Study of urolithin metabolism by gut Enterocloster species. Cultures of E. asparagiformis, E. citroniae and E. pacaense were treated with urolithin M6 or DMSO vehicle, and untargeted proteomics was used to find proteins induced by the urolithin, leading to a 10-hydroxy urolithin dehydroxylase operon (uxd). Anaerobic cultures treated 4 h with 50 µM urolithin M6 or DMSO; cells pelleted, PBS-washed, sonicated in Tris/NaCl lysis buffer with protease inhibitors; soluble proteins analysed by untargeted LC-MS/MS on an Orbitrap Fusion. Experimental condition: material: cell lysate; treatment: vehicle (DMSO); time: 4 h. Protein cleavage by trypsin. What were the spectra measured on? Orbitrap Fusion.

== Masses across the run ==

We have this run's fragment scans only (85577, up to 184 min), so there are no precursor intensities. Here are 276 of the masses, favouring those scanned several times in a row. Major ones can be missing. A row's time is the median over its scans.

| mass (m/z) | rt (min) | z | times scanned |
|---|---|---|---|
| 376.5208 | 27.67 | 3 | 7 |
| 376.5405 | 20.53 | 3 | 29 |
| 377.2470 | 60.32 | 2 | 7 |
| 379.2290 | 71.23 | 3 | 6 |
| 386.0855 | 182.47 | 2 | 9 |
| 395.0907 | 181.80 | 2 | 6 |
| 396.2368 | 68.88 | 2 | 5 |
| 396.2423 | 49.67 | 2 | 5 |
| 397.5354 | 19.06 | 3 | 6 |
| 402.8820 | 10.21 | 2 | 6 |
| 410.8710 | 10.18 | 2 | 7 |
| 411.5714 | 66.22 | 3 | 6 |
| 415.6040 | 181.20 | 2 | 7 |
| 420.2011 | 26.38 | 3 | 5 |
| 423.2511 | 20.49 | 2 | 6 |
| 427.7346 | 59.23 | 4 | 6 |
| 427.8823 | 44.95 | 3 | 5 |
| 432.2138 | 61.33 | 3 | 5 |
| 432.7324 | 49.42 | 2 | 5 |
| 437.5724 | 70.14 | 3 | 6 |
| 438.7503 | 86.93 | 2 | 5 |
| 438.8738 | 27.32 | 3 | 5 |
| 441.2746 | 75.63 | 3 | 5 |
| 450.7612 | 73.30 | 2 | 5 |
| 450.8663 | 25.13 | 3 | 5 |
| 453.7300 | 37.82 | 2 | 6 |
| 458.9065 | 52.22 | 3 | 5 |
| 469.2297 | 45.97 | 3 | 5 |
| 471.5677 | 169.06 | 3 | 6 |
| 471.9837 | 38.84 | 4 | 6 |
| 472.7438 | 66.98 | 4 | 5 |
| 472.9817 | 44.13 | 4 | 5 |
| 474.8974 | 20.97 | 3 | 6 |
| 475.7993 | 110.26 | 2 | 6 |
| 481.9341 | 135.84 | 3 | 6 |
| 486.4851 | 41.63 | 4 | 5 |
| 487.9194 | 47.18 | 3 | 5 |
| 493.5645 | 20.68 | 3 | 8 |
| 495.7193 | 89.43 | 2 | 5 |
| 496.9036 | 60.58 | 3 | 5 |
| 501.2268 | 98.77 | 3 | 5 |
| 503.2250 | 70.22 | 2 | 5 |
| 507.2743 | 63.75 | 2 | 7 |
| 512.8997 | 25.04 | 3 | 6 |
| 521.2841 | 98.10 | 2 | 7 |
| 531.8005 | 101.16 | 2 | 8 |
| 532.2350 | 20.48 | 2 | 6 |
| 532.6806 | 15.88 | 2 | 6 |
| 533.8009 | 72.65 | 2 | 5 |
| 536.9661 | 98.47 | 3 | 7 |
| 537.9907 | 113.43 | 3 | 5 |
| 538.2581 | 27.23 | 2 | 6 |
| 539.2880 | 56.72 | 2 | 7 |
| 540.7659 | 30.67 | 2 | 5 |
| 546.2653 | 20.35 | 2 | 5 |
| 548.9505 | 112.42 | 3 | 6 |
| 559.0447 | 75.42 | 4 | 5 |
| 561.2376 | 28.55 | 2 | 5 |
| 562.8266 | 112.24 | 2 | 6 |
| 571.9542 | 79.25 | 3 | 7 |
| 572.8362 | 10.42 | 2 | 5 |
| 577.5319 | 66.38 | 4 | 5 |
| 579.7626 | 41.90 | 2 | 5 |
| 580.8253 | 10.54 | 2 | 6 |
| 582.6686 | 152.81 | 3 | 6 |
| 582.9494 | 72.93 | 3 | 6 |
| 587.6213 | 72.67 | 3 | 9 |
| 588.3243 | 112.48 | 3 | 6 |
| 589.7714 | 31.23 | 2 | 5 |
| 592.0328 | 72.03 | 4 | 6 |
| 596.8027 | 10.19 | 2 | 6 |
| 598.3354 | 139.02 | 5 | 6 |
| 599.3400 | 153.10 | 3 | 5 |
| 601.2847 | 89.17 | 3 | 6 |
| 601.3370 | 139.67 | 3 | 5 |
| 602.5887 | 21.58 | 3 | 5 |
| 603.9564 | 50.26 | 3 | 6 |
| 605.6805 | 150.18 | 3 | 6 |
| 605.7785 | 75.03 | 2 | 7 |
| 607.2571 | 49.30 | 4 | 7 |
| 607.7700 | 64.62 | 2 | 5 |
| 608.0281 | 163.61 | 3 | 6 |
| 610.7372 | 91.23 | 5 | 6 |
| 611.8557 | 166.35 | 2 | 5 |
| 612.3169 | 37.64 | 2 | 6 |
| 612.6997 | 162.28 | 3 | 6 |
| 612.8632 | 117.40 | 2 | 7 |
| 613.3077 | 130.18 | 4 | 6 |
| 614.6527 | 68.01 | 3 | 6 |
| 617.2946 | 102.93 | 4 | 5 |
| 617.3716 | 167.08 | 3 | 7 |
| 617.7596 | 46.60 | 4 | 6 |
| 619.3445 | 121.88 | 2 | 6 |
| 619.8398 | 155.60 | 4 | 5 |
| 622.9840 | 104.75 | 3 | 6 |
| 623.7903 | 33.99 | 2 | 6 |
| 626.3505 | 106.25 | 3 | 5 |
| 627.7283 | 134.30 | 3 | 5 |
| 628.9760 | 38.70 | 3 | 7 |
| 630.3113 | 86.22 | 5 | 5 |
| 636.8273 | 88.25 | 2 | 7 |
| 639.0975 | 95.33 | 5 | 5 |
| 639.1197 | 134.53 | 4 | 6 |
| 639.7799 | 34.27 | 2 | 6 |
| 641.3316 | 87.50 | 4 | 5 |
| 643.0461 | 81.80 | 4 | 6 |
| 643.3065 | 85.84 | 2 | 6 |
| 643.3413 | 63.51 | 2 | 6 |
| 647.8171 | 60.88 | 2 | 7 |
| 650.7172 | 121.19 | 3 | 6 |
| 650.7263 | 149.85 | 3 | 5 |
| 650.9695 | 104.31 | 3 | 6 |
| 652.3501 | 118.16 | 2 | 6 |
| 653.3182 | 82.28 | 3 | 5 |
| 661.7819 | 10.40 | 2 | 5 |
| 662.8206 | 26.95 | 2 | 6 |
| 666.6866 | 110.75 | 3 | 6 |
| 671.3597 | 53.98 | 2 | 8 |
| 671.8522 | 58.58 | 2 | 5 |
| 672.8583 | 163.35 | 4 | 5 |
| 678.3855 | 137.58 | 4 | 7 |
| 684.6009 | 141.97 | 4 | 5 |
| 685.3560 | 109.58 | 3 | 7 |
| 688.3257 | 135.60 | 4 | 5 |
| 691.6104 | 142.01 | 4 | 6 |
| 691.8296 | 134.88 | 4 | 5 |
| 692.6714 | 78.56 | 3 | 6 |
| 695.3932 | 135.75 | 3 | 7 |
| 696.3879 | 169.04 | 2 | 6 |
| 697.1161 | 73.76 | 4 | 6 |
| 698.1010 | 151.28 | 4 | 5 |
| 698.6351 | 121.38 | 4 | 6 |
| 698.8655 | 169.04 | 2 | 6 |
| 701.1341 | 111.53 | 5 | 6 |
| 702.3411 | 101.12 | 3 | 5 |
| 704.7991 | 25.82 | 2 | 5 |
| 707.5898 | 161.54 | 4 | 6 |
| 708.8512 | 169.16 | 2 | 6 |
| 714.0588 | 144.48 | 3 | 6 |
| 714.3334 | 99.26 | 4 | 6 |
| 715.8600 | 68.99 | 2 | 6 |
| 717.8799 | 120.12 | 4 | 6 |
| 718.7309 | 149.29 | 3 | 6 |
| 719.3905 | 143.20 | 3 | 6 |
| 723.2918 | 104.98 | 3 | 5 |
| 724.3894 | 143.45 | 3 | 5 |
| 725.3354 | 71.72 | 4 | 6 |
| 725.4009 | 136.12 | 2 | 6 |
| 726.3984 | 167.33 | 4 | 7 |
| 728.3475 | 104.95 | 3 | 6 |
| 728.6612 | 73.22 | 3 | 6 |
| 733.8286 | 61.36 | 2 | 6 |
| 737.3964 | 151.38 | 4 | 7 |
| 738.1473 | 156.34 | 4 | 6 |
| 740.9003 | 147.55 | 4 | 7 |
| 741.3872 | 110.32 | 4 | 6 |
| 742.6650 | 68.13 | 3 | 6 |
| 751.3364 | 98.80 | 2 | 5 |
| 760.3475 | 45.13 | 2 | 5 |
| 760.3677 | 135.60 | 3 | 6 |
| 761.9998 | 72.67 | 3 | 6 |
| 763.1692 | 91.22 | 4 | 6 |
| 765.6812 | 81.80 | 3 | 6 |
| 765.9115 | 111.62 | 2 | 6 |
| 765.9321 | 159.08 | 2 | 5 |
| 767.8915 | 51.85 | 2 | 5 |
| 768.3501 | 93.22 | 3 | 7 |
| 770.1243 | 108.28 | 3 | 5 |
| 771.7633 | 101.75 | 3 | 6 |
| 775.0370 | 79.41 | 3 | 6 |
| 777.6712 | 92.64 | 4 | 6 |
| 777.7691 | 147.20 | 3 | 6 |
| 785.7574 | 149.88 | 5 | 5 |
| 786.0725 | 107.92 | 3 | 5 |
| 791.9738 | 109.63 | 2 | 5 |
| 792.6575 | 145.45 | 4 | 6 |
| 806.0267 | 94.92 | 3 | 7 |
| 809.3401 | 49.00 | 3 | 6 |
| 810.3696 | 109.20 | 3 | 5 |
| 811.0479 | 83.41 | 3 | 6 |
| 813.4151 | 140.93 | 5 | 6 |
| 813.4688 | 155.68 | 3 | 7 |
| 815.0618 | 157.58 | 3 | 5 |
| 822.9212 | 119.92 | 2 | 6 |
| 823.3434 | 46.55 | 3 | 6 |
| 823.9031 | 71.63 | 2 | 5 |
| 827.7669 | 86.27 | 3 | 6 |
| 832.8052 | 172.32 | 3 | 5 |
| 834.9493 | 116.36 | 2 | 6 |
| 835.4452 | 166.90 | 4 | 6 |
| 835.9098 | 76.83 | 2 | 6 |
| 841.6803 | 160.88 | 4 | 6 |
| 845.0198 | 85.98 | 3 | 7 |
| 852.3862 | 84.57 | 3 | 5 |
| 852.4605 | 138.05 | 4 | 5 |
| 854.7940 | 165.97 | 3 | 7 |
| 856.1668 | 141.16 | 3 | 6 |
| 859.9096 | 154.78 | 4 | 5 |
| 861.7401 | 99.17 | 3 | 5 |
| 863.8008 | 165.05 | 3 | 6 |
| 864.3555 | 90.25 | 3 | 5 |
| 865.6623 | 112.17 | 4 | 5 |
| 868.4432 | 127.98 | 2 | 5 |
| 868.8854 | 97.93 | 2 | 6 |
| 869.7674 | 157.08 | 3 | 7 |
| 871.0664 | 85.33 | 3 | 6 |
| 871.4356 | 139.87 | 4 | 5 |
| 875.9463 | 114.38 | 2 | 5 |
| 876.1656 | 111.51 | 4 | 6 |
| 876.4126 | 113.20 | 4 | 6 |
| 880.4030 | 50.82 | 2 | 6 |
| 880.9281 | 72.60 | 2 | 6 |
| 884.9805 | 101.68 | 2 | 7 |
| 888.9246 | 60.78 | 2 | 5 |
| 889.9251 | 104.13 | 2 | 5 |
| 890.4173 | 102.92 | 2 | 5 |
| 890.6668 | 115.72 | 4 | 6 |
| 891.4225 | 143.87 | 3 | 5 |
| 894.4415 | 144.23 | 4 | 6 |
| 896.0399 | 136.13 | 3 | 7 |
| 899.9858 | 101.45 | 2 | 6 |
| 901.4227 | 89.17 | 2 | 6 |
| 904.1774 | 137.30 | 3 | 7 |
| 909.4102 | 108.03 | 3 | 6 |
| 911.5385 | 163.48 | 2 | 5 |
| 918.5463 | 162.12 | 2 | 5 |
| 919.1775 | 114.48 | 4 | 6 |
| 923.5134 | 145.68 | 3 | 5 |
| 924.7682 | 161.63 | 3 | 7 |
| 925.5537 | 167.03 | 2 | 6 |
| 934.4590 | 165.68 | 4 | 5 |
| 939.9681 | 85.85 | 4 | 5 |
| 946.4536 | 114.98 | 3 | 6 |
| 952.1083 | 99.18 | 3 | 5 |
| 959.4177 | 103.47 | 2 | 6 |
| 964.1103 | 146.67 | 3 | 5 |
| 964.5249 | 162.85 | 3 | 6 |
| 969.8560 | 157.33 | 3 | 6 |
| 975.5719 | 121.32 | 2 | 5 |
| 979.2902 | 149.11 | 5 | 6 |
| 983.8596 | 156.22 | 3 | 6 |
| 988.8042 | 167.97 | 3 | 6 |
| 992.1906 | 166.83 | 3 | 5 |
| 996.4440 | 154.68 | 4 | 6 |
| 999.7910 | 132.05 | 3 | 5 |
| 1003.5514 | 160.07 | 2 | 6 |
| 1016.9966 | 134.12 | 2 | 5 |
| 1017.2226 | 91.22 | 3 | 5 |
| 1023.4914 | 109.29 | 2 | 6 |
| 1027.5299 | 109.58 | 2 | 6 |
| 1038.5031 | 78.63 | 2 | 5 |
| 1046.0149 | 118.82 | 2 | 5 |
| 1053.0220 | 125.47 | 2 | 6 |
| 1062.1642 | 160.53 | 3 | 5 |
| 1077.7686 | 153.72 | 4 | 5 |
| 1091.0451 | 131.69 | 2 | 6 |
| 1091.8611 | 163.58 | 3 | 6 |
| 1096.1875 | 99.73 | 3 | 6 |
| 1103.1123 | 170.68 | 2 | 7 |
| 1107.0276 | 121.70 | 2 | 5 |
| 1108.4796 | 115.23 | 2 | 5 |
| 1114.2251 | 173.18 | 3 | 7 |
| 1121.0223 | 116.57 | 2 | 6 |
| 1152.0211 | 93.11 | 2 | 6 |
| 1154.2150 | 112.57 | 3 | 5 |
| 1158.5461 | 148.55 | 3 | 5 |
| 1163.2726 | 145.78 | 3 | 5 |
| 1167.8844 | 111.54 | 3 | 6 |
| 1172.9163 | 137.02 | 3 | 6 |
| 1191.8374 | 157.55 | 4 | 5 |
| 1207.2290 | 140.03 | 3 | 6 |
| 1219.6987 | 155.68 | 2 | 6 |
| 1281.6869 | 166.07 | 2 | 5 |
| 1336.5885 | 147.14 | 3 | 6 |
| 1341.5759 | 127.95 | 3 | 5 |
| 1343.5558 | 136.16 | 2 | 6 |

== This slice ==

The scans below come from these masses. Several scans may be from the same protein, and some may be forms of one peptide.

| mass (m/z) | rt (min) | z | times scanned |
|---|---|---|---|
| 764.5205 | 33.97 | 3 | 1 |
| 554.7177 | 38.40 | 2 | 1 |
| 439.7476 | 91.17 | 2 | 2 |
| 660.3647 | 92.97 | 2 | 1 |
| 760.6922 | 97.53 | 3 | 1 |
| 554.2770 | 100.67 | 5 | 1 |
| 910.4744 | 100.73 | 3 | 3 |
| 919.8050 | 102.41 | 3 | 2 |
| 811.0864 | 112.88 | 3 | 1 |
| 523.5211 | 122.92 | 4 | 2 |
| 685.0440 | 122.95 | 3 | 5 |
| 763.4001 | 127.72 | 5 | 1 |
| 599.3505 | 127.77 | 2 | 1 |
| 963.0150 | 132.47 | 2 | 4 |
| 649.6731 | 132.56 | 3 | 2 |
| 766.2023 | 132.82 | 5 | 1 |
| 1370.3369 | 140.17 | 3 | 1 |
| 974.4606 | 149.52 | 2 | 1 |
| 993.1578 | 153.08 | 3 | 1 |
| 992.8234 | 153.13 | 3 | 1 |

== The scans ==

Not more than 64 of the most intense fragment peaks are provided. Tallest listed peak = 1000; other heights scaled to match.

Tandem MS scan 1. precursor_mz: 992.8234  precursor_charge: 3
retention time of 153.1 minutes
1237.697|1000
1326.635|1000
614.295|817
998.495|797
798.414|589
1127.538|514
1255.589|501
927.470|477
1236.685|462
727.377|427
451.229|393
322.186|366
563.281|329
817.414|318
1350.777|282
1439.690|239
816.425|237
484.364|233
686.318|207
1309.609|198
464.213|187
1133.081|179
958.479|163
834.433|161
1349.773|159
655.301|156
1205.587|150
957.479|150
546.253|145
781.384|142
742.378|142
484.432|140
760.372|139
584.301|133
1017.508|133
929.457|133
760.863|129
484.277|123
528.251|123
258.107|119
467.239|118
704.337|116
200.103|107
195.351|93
Ion assignments: 322.186 = y2, 451.229 = y3, 614.295 = y4, 727.377 = y5, 798.414 = y6, 927.470 = y7, 998.495 = y8, 1127.538 = y9, 1255.589 = y10, 1326.635 = y11, 464.213 = b4, 563.281 = b5, 834.433 = b8, 781.384 = y6-NH3, 1309.609 = y11-NH3, 655.301 = y11-NH3 2+, 546.253 = b5-NH3, 816.425 = b8-H2O, 817.414 = b8-NH3, 1017.508 = b11-H2O, 1205.587 = b13-H2O, 200.103 = internal-AQ, 258.107 = internal-QE
Proposed peptides:
* TTFNVGTISGGTSVNTIAQEAEALYEFR | confident

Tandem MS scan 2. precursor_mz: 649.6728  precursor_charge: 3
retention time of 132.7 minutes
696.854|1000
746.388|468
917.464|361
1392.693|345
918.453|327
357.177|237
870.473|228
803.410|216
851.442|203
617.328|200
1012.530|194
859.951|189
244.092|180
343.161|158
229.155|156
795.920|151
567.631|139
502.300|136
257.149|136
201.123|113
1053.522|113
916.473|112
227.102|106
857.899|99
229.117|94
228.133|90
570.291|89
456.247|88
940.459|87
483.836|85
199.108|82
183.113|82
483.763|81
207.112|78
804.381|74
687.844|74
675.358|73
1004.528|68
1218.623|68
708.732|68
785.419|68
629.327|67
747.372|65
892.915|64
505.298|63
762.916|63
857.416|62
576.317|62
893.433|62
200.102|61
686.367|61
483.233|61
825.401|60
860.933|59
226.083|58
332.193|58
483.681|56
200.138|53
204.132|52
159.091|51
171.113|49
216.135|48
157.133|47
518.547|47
Ion assignments: 332.193 = y3, 502.300 = y5, 617.328 = y6, 918.453 = y9, 1392.693 = y13, 696.854 = y13 2+, 746.388 = y14 2+, 795.920 = y15 2+, 859.951 = y16 2+, 917.464 = y17 2+, 229.117 = b2, 357.177 = b3, 456.247 = b4, 916.473 = b8, 200.138 = y2-H2O, 785.419 = y8-H2O, 687.844 = y13-H2O 2+, 851.442 = y16-NH3 2+, 1012.530 = b9-NH3, 201.123 = a2, 171.113 = internal-GL, 228.133 = internal-QV, 244.092 = internal-DQ, 343.161 = internal-DQV
Proposed peptides:
* IDQVVPEIIDSVDGLNAK with a sodium ion in place of a proton (+21.982 Da) (unlocalised) | probable

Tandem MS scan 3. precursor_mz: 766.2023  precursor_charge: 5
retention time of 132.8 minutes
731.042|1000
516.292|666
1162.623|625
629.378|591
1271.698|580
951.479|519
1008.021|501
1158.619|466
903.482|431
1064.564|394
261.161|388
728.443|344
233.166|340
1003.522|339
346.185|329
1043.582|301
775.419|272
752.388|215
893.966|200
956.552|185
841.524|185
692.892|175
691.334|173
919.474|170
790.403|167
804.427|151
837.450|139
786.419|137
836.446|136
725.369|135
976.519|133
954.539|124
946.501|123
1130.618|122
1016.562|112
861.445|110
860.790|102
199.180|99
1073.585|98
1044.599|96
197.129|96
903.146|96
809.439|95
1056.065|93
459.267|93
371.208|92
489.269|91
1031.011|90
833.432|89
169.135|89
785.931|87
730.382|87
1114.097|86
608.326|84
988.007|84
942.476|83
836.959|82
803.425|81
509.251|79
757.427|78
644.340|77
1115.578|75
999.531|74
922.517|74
Ion assignments: 371.208 = y3, 1115.578 = y10, 1271.698 = y11, 692.892 = y12 2+, 785.931 = y14 2+, 836.446 = y15 2+, 893.966 = y16 2+, 951.479 = y17 2+, 1008.021 = y18 2+, 1064.564 = y19 2+, 1114.097 = y20 2+, 1162.623 = y21 2+, 775.419 = y21 3+, 833.432 = b9, 946.501 = b10, 1003.522 = b11, 644.340 = b15 2+, 919.474 = y17-CH4SO 2+, 942.476 = y17-H2O 2+, 1056.065 = y19-NH3 2+, 1130.618 = y21-CH4SO 2+
Proposed peptides:
* AAYSSGKPALGVGAGNTPVIIDDTADIRM[Oxidation]AVNSIIHSK isolated at M+1 | probable

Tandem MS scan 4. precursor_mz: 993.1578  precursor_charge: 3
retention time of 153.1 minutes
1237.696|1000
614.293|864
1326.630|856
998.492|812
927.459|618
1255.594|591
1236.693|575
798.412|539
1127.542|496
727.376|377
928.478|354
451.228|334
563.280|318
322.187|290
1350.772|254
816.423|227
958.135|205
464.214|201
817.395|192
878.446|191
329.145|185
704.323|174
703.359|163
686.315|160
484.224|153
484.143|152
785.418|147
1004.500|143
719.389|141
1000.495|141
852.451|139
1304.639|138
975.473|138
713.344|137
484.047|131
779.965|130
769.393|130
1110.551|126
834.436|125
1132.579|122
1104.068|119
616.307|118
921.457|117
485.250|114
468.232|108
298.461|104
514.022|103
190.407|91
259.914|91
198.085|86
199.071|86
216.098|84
Ion assignments: 322.187 = y2, 451.228 = y3, 614.293 = y4, 727.376 = y5, 798.412 = y6, 927.459 = y7, 998.492 = y8, 1127.542 = y9, 1255.594 = y10, 1326.630 = y11, 464.214 = b4, 563.280 = b5, 834.436 = b8, 921.457 = b9, 704.323 = b7-NH3, 816.423 = b8-H2O, 1304.639 = b14-H2O, 198.085 = internal-NT-H2O, 216.098 = internal-NT, 329.145 = internal-AQE
Proposed peptides:
* TTFNVGTISGGTSVNTIAQEAEALYEFR isolated at M+1 | confident

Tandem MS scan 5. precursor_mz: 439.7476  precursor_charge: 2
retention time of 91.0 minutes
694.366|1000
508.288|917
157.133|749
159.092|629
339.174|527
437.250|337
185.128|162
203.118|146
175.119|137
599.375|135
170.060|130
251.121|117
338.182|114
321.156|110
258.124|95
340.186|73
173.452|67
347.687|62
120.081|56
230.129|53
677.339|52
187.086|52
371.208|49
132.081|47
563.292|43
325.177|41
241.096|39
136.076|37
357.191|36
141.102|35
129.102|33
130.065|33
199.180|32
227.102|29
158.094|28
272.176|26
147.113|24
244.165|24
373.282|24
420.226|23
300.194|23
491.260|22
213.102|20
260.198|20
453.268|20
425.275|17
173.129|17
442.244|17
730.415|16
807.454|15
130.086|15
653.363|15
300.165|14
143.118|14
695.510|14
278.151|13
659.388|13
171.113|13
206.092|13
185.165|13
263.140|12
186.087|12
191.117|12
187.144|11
Ion assignments: 175.119 = y1, 338.182 = y2, 437.250 = y3, 508.288 = y4, 694.366 = y5, 347.687 = y5 2+, 807.454 = y6, 185.128 = b2, 371.208 = b3, 442.244 = b4, 158.094 = y1-NH3, 321.156 = y2-NH3, 420.226 = y3-NH3, 491.260 = y4-NH3, 677.339 = y5-NH3, 339.174 = y5-NH3 2+, 157.133 = a2, 143.118 = internal-AV-CO, 171.113 = internal-AV, 230.129 = internal-WA-CO, 258.124 = internal-WA, 263.140 = internal-VY, 357.191 = internal-WAV, 136.076 = imm(Y), 159.092 = imm(W)
Proposed peptides:
* ALWAVYR | confident

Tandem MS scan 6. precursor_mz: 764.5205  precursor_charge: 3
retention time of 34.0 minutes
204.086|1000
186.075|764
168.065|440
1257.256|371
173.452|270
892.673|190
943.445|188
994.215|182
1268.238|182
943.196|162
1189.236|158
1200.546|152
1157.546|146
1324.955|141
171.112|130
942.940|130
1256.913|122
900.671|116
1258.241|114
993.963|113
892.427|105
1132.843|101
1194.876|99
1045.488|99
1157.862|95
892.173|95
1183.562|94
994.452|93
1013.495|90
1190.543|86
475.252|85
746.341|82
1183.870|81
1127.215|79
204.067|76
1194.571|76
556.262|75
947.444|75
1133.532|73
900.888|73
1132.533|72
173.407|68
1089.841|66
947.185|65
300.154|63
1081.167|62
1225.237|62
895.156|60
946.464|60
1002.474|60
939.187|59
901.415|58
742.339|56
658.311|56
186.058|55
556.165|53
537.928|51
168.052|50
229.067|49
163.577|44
Ion assignments: no ion series assigned
Proposed peptides: none found

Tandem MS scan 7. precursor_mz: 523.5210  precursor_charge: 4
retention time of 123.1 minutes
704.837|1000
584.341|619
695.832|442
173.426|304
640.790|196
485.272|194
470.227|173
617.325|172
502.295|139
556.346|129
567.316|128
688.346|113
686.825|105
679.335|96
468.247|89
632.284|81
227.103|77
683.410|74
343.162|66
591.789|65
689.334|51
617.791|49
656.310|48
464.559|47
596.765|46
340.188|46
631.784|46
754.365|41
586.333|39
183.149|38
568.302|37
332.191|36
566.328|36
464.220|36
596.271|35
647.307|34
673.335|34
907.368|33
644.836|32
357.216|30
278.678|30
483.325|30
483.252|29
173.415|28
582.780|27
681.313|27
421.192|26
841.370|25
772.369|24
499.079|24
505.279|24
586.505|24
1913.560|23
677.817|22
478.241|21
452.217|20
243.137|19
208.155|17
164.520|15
Relative to scan 2, the neutral mass is about 144.06 Da heavier. Shared peaks include that scan's y3, y5 and y6.
Ion assignments: 332.191 = y3, 502.295 = y5, 617.325 = y6, 591.789 = y11 2+, 656.310 = y12 2+, 704.837 = y13 2+, 754.365 = y14 2+, 357.216 = b3, 485.272 = b4, 243.137 = b4 2+, 584.341 = b5, 683.410 = b6, 644.836 = b11 2+, 688.346 = b12 2+, 582.780 = y11-H2O 2+, 647.307 = y12-H2O 2+, 695.832 = y13-H2O 2+, 340.188 = b3-NH3, 468.247 = b4-NH3, 566.328 = b5-H2O, 567.316 = b5-NH3, 679.335 = b12-H2O 2+, 556.346 = a5, 227.103 = internal-PE, 343.162 = internal-DQV
Proposed peptides:
* KIDQVVPEIIDSVDGLNAK and a calcium ion in place of two protons (+37.947 Da), position not fixed by the fragments | probable

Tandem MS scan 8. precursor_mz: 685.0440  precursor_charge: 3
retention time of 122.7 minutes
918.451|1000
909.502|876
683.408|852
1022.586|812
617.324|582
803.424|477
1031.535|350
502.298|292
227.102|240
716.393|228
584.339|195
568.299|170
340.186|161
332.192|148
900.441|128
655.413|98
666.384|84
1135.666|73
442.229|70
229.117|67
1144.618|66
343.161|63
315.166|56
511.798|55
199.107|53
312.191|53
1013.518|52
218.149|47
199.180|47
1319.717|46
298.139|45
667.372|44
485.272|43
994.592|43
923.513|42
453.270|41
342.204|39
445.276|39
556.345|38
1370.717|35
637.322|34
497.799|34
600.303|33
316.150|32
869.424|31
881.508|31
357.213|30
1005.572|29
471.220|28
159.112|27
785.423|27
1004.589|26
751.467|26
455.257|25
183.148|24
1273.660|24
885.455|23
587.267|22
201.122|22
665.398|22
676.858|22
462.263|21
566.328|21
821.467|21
Relative to scan 7, the neutral mass is about 37.94 Da lighter. The peaks in common include scan 7's b3, b4, b5, b6, y3, y5 and y6.
Ion assignments: 218.149 = y2, 332.192 = y3, 445.276 = y4, 502.298 = y5, 617.324 = y6, 716.393 = y7, 803.424 = y8, 918.451 = y9, 1031.535 = y10, 1144.618 = y11, 1273.660 = y12, 1370.717 = y13, 357.213 = b3, 485.272 = b4, 584.339 = b5, 683.408 = b6, 342.204 = b6 2+, 909.502 = b8, 455.257 = b8 2+, 1022.586 = b9, 511.798 = b9 2+, 1135.666 = b10, 201.122 = y2-NH3, 315.166 = y3-NH3, 600.303 = y6-NH3, 900.441 = y9-H2O, 1013.518 = y10-H2O, 676.858 = y13-H2O 2+, 340.186 = b3-NH3, 566.328 = b5-H2O, 665.398 = b6-H2O, 666.384 = b6-NH3, 1319.717 = b12-H2O, 556.345 = a5, 655.413 = a6, 881.508 = a8, 994.592 = a9, 199.107 = internal-PE-CO, 227.102 = internal-PE, 229.117 = internal-ID, 298.139 = internal-IDS-H2O, 316.150 = internal-IDS, 343.161 = internal-DQV, 442.229 = internal-DQVV, 453.270 = internal-PEII, 568.299 = internal-PEIID
Proposed peptides:
* KIDQVVPEIIDSVDGLNAK | confident

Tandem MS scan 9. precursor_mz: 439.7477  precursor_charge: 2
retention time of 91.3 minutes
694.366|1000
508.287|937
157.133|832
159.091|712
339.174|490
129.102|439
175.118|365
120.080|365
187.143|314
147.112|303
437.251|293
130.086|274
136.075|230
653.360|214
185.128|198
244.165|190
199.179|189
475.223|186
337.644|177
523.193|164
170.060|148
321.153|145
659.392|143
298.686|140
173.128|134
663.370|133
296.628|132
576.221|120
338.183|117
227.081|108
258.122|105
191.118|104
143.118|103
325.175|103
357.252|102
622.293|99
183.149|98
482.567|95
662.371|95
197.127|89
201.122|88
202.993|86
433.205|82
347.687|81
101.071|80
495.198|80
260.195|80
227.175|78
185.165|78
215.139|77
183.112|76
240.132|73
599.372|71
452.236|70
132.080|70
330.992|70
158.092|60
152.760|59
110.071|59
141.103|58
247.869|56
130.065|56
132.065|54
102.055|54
Same precursor as scan 5 and at about the same time. Shared peaks include that scan's b2, y1, y2, y3, y4, y5 and y5 2+.
Ion assignments: 175.118 = y1, 338.183 = y2, 437.251 = y3, 508.287 = y4, 694.366 = y5, 347.687 = y5 2+, 185.128 = b2, 158.092 = y1-NH3, 321.153 = y2-NH3, 339.174 = y5-NH3 2+, 157.133 = a2, 258.122 = internal-WA, 136.075 = imm(Y), 159.091 = imm(W)
Proposed peptides:
* ALWAVYR | probable

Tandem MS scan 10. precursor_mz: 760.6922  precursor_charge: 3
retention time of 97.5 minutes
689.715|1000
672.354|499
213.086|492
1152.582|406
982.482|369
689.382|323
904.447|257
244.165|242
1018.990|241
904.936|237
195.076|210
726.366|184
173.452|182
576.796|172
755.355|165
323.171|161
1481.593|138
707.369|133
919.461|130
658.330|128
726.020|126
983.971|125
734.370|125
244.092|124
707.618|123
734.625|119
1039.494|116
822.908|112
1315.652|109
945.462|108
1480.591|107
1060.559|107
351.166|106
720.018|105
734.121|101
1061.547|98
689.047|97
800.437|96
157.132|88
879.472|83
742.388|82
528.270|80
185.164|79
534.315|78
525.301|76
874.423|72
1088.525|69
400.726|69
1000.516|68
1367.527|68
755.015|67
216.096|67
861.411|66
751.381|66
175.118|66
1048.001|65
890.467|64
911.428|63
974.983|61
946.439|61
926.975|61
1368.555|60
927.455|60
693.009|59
Ion assignments: 672.354 = y6, 800.437 = y7, 400.726 = y7 2+, 945.462 = y15 2+, 1018.990 = y16 2+, 244.092 = b2, 1367.527 = b10, 1480.591 = b11, 216.096 = a2, 755.015 = prec-NH3 3+, 755.355 = prec-NH3 3+ iso1, 1481.593 = b11 iso1
Proposed peptides:
* NEFEYRGC[+58.0055]YFLKPGEIEK | possible

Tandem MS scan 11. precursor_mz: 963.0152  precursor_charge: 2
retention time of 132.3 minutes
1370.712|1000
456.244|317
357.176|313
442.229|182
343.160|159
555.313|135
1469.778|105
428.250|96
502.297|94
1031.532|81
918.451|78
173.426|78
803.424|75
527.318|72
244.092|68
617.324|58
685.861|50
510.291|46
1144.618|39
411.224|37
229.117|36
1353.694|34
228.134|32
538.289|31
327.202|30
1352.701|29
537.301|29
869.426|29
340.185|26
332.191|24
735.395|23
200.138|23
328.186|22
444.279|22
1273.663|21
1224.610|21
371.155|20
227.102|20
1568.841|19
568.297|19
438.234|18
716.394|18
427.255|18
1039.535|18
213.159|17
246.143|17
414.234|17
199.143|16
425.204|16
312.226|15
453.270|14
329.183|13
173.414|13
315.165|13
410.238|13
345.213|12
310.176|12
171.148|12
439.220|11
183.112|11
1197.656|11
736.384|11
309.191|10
Against scan 2, the neutral mass is about 21.98 Da lighter. The peaks in common include scan 2's b2, b3, b4, y3, y5, y6 and y9. Shifted by that mass, divided by the ion's charge: scan 2's y13 to 1370.712, y13 2+ to 685.861, y14 2+ to 735.395.
Ion assignments: 332.191 = y3, 502.297 = y5, 617.324 = y6, 716.394 = y7, 803.424 = y8, 918.451 = y9, 1031.532 = y10, 1144.618 = y11, 1273.663 = y12, 1370.712 = y13, 685.861 = y13 2+, 1469.778 = y14, 735.395 = y14 2+, 1568.841 = y15, 229.117 = b2, 357.176 = b3, 456.244 = b4, 555.313 = b5, 200.138 = y2-H2O, 315.165 = y3-NH3, 428.250 = y4-NH3, 1352.701 = y13-H2O, 1353.694 = y13-NH3, 438.234 = b4-H2O, 439.220 = b4-NH3, 537.301 = b5-H2O, 538.289 = b5-NH3, 329.183 = a3, 527.318 = a5, 171.148 = internal-VV-CO, 199.143 = internal-VV, 227.102 = internal-PE, 228.134 = internal-QV, 244.092 = internal-DQ, 327.202 = internal-QVV, 340.185 = internal-PEI, 343.160 = internal-DQV, 442.229 = internal-DQVV, 453.270 = internal-PEII, 568.297 = internal-PEIID
Proposed peptides:
* IDQVVPEIIDSVDGLNAK | confident

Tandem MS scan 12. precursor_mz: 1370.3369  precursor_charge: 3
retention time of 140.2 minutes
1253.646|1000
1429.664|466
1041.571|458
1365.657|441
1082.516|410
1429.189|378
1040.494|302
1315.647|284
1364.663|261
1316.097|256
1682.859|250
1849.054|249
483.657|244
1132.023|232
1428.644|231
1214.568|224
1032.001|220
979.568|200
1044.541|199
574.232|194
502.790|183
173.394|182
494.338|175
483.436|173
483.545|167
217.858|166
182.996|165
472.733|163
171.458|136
Ion assignments: 1041.571 = y11, 1253.646 = y13, 1682.859 = y17, 574.232 = b5, 1040.494 = b18 2+, 1364.663 = b24 2+, 1032.001 = b18-NH3 2+, 1082.516 = b19-NH3 2+, 1132.023 = b20-NH3 2+
Proposed peptides:
* N[Deamidated]GYTHVITDRLNEMGLTYTVFSDVQPDPTLANAQAGAK | possible

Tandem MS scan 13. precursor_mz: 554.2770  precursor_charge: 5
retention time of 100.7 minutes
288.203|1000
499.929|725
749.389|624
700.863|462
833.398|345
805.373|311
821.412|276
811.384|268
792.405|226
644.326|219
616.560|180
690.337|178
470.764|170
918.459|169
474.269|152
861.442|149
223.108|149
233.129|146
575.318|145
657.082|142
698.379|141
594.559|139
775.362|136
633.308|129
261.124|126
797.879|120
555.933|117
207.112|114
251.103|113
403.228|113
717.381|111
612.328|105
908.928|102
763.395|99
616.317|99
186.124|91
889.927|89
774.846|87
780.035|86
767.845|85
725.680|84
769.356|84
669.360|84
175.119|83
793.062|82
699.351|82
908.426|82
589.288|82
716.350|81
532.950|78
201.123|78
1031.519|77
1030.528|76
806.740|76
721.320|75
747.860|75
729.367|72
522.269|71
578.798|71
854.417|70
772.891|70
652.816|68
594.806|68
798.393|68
Ion assignments: no ion series assigned
Proposed peptides: no peptide assigned

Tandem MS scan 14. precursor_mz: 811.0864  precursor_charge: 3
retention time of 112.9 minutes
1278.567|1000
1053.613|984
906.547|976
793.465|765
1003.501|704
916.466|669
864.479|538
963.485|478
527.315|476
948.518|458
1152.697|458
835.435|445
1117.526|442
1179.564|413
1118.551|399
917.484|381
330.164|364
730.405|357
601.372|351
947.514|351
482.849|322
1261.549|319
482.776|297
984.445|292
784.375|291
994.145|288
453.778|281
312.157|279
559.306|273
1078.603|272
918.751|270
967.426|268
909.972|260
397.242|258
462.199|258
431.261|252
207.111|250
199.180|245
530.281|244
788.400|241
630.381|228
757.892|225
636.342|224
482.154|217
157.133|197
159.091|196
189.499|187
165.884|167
Ion assignments: 431.261 = y4, 601.372 = y6, 730.405 = y7, 916.466 = y9, 1003.501 = y10, 1278.567 = y12, 793.465 = b8, 397.242 = b8 2+, 906.547 = b9, 453.778 = b9 2+, 1053.613 = b10, 527.315 = b10 2+, 1152.697 = b11, 757.892 = b14 2+, 1261.549 = y12-NH3
Proposed peptides:
* IRPQGAGLLFVC[+58.0055]NSGEEGLGNLK isolated at M+1 | probable

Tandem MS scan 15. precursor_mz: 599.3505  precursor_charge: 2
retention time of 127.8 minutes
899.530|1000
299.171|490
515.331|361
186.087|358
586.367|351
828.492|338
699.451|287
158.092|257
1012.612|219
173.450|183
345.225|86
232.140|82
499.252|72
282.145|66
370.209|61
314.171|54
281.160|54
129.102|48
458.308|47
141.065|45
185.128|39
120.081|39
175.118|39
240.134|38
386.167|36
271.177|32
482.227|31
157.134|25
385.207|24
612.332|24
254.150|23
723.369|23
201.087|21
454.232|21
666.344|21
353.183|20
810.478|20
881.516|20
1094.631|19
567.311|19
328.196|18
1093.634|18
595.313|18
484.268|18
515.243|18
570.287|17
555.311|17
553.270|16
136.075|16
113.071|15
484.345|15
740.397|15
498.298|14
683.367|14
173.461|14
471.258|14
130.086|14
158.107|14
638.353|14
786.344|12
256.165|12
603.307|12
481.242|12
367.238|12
Ion assignments: 175.118 = y1, 232.140 = y2, 345.225 = y3, 458.308 = y4, 515.331 = y5, 586.367 = y6, 699.451 = y7, 828.492 = y8, 899.530 = y9, 1012.612 = y10, 186.087 = b2, 299.171 = b3, 370.209 = b4, 499.252 = b5, 612.332 = b6, 683.367 = b7, 740.397 = b8, 328.196 = y3-NH3, 810.478 = y8-H2O, 881.516 = y9-H2O, 281.160 = b3-H2O, 282.145 = b3-NH3, 353.183 = b4-NH3, 481.242 = b5-H2O, 482.227 = b5-NH3, 595.313 = b6-NH3, 666.344 = b7-NH3, 723.369 = b8-NH3, 158.092 = a2, 271.177 = a3, 471.258 = a5, 157.134 = internal-AI-CO, 185.128 = internal-AI, 201.087 = internal-AE, 256.165 = internal-AIA, 314.171 = internal-IAE, 385.207 = internal-AIAE
Proposed peptides:
* NAIAELAGIIGR | confident

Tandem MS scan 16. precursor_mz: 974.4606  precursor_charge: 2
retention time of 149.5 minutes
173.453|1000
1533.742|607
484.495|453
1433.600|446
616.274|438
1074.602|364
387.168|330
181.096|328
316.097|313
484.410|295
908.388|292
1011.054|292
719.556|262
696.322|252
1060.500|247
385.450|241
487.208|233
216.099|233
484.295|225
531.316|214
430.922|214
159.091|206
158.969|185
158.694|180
Ion assignments: 531.316 = y5, 1074.602 = y10, 1533.742 = y15, 316.097 = b3
Proposed peptides:
* C[+58.0055]PGVGDDTAC[+58.0055]VVALLTAAR | possible

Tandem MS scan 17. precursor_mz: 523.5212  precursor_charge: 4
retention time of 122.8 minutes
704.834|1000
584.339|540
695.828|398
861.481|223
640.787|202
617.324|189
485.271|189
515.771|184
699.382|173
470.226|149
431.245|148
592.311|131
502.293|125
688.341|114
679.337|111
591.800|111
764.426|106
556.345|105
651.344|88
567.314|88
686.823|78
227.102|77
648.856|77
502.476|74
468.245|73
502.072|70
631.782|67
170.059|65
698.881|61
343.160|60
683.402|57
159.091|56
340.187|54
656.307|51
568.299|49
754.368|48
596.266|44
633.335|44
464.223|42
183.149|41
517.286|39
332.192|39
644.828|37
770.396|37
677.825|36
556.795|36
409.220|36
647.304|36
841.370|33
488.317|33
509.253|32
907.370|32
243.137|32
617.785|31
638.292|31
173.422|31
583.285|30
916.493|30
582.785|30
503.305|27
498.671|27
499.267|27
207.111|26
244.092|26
Same precursor as scan 7 and at about the same time. The peaks in common include scan 7's b11 2+, b12 2+, y3, y5, y6, y12 2+, y13 2+ and y14 2+.
Ion assignments: 332.192 = y3, 502.293 = y5, 617.324 = y6, 656.307 = y12 2+, 704.834 = y13 2+, 754.368 = y14 2+, 485.271 = b4, 243.137 = b4 2+, 584.339 = b5, 683.402 = b6, 644.828 = b11 2+, 688.341 = b12 2+, 582.785 = y11-H2O 2+, 647.304 = y12-H2O 2+, 695.828 = y13-H2O 2+, 340.187 = b3-NH3, 468.245 = b4-NH3, 567.314 = b5-NH3, 679.337 = b12-H2O 2+, 556.345 = a5, 227.102 = internal-PE, 244.092 = internal-DQ, 343.160 = internal-DQV, 583.285 = y11-H2O 2+ iso1
Proposed peptides:
* KIDQVVPEIIDSVDGLNAK + a calcium ion in place of two protons (+37.947 Da) (site open) | probable

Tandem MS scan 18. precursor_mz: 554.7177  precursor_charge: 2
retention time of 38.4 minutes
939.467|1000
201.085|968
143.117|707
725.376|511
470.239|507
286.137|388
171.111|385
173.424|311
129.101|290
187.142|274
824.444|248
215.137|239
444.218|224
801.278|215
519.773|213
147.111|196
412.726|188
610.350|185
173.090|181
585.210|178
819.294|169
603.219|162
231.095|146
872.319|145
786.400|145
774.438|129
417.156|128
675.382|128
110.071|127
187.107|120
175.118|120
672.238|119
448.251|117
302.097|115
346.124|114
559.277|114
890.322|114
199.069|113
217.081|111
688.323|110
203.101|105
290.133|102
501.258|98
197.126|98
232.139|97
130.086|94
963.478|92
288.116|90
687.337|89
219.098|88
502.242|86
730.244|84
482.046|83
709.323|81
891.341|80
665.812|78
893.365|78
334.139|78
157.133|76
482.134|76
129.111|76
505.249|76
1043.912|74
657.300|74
Ion assignments: 219.098 = y2, 290.133 = y3, 231.095 = b2, 346.124 = b3, 603.219 = b6, 819.294 = b8, 890.322 = b9, 201.085 = y2-H2O, 585.210 = b6-H2O, 672.238 = b7-H2O, 801.278 = b8-H2O, 872.319 = b9-H2O, 203.101 = a2, 288.116 = internal-ASE, 302.097 = internal-DEG, 417.156 = internal-SEAE
Proposed peptides:
* TEDEGASEAEA | confident

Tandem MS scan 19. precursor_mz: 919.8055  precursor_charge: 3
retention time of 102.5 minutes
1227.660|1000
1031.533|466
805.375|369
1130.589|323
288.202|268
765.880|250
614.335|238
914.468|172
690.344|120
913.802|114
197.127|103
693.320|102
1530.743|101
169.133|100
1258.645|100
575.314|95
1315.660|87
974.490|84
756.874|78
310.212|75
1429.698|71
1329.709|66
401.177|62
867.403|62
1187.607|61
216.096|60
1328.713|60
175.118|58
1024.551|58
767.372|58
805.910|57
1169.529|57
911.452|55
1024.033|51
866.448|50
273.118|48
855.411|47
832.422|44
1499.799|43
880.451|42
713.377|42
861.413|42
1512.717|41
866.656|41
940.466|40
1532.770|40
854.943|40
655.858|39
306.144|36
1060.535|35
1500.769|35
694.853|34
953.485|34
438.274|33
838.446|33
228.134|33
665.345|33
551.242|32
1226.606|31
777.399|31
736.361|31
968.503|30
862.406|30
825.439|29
Ion assignments: 175.118 = y1, 288.202 = y2, 575.314 = y5, 690.344 = y6, 805.375 = y7, 1227.660 = y11, 614.335 = y11 2+, 1328.713 = y12, 1499.799 = y14, 306.144 = b3, 693.320 = b7, 861.413 = b9, 974.490 = b10, 1031.533 = b11, 1130.589 = b12, 1187.607 = b13, 1258.645 = b14, 1315.660 = b15, 1429.698 = b16, 1530.743 = b17, 765.880 = b17 2+, 655.858 = y12-H2O 2+, 713.377 = y13-NH3 2+, 777.399 = y15-NH3 2+, 1024.033 = y21-H2O 2+, 1024.551 = y21-NH3 2+, 1512.717 = b17-H2O, 756.874 = b17-H2O 2+, 805.910 = b18-NH3 2+, 854.943 = b19-H2O 2+, 968.503 = b21-NH3 2+, 1226.606 = b26-H2O 2+, 913.802 = prec-H2O 3+, 169.133 = internal-PV-CO, 197.127 = internal-PV, 216.096 = internal-NT, 228.134 = internal-VGA, 273.118 = internal-GNT, 310.212 = internal-PVI, 438.274 = internal-PALGV, 1329.709 = y12 iso1
Proposed peptides:
* AAYSS[Formyl]GKPALGVGAGNTPVIIDDTADIR | possible
* AAYS[Formyl]SGKPALGVGAGNTPVIIDDTADIR | possible

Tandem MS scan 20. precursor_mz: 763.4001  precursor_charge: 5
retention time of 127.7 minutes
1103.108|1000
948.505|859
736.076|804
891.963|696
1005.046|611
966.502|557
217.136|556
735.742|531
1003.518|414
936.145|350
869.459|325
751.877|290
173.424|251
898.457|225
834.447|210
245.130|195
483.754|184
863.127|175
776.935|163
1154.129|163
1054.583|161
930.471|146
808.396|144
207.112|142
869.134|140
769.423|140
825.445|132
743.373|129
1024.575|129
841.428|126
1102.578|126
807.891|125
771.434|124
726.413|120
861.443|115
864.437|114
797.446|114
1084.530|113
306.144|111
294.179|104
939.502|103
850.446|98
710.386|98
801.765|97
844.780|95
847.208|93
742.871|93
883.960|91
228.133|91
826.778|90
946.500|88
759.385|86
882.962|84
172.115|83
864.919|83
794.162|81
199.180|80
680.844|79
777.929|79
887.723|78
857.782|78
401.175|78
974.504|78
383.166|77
Ion assignments: 777.929 = y14 2+, 306.144 = b3, 946.500 = b10, 1003.518 = b11, 1102.578 = b12, 850.446 = b19 2+, 769.423 = y14-NH3 2+, 743.373 = b17-H2O 2+, 841.428 = b19-H2O 2+, 898.457 = b20-NH3 2+, 759.385 = prec-H2O 5+
Proposed peptides:
* AAYSSGKPALGVGAGN[Deamidated]TPVIIDDTADIRMAVNSIIHSK isolated at M+2 | unlikely
* AAYSSGKPALGVGAGNTPVIIDDTADIRMAVN[Deamidated]SIIHSK isolated at M+2 | unlikely

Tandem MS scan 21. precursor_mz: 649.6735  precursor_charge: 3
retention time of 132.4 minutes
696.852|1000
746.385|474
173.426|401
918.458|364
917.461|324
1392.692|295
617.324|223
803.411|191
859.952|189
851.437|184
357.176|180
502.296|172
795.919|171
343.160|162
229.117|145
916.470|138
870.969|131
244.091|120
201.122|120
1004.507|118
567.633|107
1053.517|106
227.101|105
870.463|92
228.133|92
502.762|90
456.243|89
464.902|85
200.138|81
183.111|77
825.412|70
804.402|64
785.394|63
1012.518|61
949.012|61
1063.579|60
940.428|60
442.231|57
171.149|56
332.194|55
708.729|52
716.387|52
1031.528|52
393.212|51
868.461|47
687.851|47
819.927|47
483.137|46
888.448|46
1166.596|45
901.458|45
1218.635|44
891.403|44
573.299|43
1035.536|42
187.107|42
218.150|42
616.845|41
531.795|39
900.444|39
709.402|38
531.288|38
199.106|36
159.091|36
Same precursor as scan 2 and at about the same time. A modification may sit on another residue here, which would move the fragments between the two sites. Shared peaks include that scan's y5, y6, y13, y13 2+, y14 2+, y15 2+, y16 2+ and y17 2+.
Ion assignments: 218.150 = y2, 332.194 = y3, 502.296 = y5, 617.324 = y6, 716.387 = y7, 940.428 = y9, 1053.517 = y10, 1166.596 = y11, 1392.692 = y13, 696.852 = y13 2+, 746.385 = y14 2+, 795.919 = y15 2+, 859.952 = y16 2+, 917.461 = y17 2+, 229.117 = b2, 357.176 = b3, 456.243 = b4, 200.138 = y2-H2O, 393.212 = y8-H2O 2+, 687.851 = y13-H2O 2+, 851.437 = y16-NH3 2+, 201.122 = a2, 187.107 = internal-SV, 199.106 = internal-PE-CO, 227.101 = internal-PE, 228.133 = internal-QV, 244.091 = internal-DQ, 343.160 = internal-DQV, 442.231 = internal-DQVV
Proposed peptides:
* IDQVVPEIIDSVDGLNAK and a sodium ion in place of a proton (+21.982 Da), position not fixed by the fragments | probable

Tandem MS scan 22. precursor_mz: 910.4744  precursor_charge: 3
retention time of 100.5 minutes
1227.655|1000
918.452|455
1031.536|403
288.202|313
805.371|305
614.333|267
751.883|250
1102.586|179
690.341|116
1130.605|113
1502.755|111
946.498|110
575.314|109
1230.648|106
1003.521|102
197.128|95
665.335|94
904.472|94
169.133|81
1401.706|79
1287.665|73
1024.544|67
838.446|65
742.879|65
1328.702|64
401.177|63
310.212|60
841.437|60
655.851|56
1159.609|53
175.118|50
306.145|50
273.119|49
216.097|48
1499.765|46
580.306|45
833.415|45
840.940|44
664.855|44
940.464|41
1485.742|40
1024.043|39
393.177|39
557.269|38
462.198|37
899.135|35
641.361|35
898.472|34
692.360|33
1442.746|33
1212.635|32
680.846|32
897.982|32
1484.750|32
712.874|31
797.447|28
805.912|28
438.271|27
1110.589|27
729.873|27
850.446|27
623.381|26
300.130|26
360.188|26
Ion assignments: 175.118 = y1, 288.202 = y2, 575.314 = y5, 690.341 = y6, 805.371 = y7, 918.452 = y8, 1031.536 = y9, 1130.605 = y10, 1227.655 = y11, 614.333 = y11 2+, 1328.702 = y12, 664.855 = y12 2+, 1442.746 = y13, 1499.765 = y14, 1212.635 = y25 2+, 306.145 = b3, 393.177 = b4, 833.415 = b9, 946.498 = b10, 1003.521 = b11, 1102.586 = b12, 1159.609 = b13, 580.306 = b13 2+, 1230.648 = b14, 1287.665 = b15, 1401.706 = b16, 1502.755 = b17, 751.883 = b17 2+, 655.851 = y12-H2O 2+, 712.874 = y13-H2O 2+, 1024.043 = y21-H2O 2+, 1024.544 = y21-NH3 2+, 462.198 = b5-H2O, 692.360 = b16-H2O 2+, 1484.750 = b17-H2O, 1485.742 = b17-NH3, 742.879 = b17-H2O 2+, 840.940 = b19-H2O 2+, 841.437 = b19-NH3 2+, 904.472 = prec-H2O 3+, 169.133 = internal-PV-CO, 197.128 = internal-PV, 216.097 = internal-NT, 273.119 = internal-GNT, 300.130 = internal-GAGN, 310.212 = internal-PVI, 360.188 = internal-SSGK, 438.271 = internal-PALGV
Proposed peptides:
* AAYSSGKPALGVGAGNTPVIIDDTADIR | confident

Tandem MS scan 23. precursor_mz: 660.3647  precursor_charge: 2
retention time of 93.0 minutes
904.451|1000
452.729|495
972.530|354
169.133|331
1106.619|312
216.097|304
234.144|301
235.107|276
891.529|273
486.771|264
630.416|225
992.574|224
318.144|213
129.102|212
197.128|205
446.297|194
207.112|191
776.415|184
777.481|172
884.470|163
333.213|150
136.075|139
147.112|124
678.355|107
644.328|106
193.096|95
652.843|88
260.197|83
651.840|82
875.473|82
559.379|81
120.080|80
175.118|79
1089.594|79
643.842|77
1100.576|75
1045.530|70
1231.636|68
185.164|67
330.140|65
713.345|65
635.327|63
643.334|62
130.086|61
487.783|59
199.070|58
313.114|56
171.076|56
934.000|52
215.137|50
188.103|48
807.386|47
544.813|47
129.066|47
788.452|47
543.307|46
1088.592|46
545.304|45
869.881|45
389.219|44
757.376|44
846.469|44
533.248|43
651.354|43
Ion assignments: 147.112 = y1, 260.197 = y2, 776.415 = y8, 875.473 = y9, 972.530 = y10, 486.771 = y10 2+, 543.307 = y11 2+, 235.107 = b2, 129.102 = y1-H2O, 130.086 = y1-NH3, 1231.636 = y12-NH3, 207.112 = a2, 651.354 = prec-H2O 2+, 651.840 = prec-NH3 2+, 136.075 = imm(Y)
Proposed peptides:
* AYLPVGTSGVDIK | confident
Probably co-isolated: TNNTNFALLVSK/2 at m/z 661.36, with 216.097 = b2, 234.144 = y2, 330.140 = b3, 333.213 = y3, 446.297 = y4, 559.379 = y5, 630.416 = y6, 777.481 = y7, 891.529 = y8, 992.574 = y9, 1106.619 = y10

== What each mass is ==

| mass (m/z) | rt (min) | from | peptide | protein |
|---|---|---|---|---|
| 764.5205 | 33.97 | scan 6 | no label | - |
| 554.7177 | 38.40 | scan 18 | TEDEGASEAEA | Peptidase dimerization domain protein (C0DB20) |
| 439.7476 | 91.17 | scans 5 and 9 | ALWAVYR | Peptidase dimerization domain protein (C0DB20) |
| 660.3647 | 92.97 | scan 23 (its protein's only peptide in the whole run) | AYLPVGTSGVDIK | Collagen-like protein (A0AA41FGD7) (rests on one peptide) |
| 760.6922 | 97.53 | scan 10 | NEFEYRGC[+58.0055]YFLKPGEIEK (uncertain) | a variant or close relative of adhE, if the peptide is right |
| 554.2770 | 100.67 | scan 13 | no label | - |
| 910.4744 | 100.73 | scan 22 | AAYSSGKPALGVGAGNTPVIIDDTADIR | a variant or close relative of adhE |
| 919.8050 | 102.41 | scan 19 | AAYSS[Formyl]GKPALGVGAGNTPVIIDDTADIR (site uncertain) | a variant or close relative of adhE |
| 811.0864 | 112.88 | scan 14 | IRPQGAGLLFVC[+58.0055]NSGEEGLGNLK isolated at M+1 | Peptidase dimerization domain protein (C0DB20) |
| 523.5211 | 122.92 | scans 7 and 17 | KIDQVVPEIIDSVDGLNAK, carrying a calcium ion in place of two protons (+37.947 Da) at an undetermined site | a variant or close relative of adhE |
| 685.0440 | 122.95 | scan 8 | KIDQVVPEIIDSVDGLNAK | a variant or close relative of adhE |
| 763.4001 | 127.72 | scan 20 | AAYSSGKPALGVGAGN[Deamidated]TPVIIDDTADIRMAVNSIIHSK isolated at M+2 (only a guess) | a variant or close relative of adhE, if the peptide is right |
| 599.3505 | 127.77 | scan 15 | NAIAELAGIIGR | Peptidase dimerization domain protein (C0DB20) |
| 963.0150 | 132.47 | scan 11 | IDQVVPEIIDSVDGLNAK | a variant or close relative of adhE |
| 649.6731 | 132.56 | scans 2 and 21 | IDQVVPEIIDSVDGLNAK and a sodium ion in place of a proton (+21.982 Da), position not fixed by the fragments | a variant or close relative of adhE |
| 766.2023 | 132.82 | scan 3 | AAYSSGKPALGVGAGNTPVIIDDTADIRM[Oxidation]AVNSIIHSK isolated at M+1 | a variant or close relative of adhE |
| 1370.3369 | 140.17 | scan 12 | N[Deamidated]GYTHVITDRLNEMGLTYTVFSDVQPDPTLANAQAGAK (only a guess) | a variant or close relative of adhE, if the peptide is right |
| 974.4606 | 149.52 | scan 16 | C[+58.0055]PGVGDDTAC[+58.0055]VVALLTAAR (uncertain) | Peptidase dimerization domain protein (C0DB20), if the peptide is right |
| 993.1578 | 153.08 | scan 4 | TTFNVGTISGGTSVNTIAQEAEALYEFR isolated at M+1 | Peptidase dimerization domain protein (C0DB20) |
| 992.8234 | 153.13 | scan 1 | TTFNVGTISGGTSVNTIAQEAEALYEFR | Peptidase dimerization domain protein (C0DB20) |

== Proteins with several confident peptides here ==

- Scans 1, 4, 5, 9, 14, 15 and 18: 5 peptides of Peptidase dimerization domain protein (CLOSTASPAR_06475, C0DB20, [Clostridium] asparagiforme). These scans cover residues 126-148, 203-214, 226-253, 308-314 and 391-401 of its 401 residues. Scan 16 may belong here too.
- Scans 2, 3, 7, 8, 11, 17, 19, 21 and 22: 4 peptides of Aldehyde-alcohol dehydrogenase (adhE, A0ABV1D561, Enterocloster hominis) or of its close relatives. Scans 10, 12 and 20 may belong here too.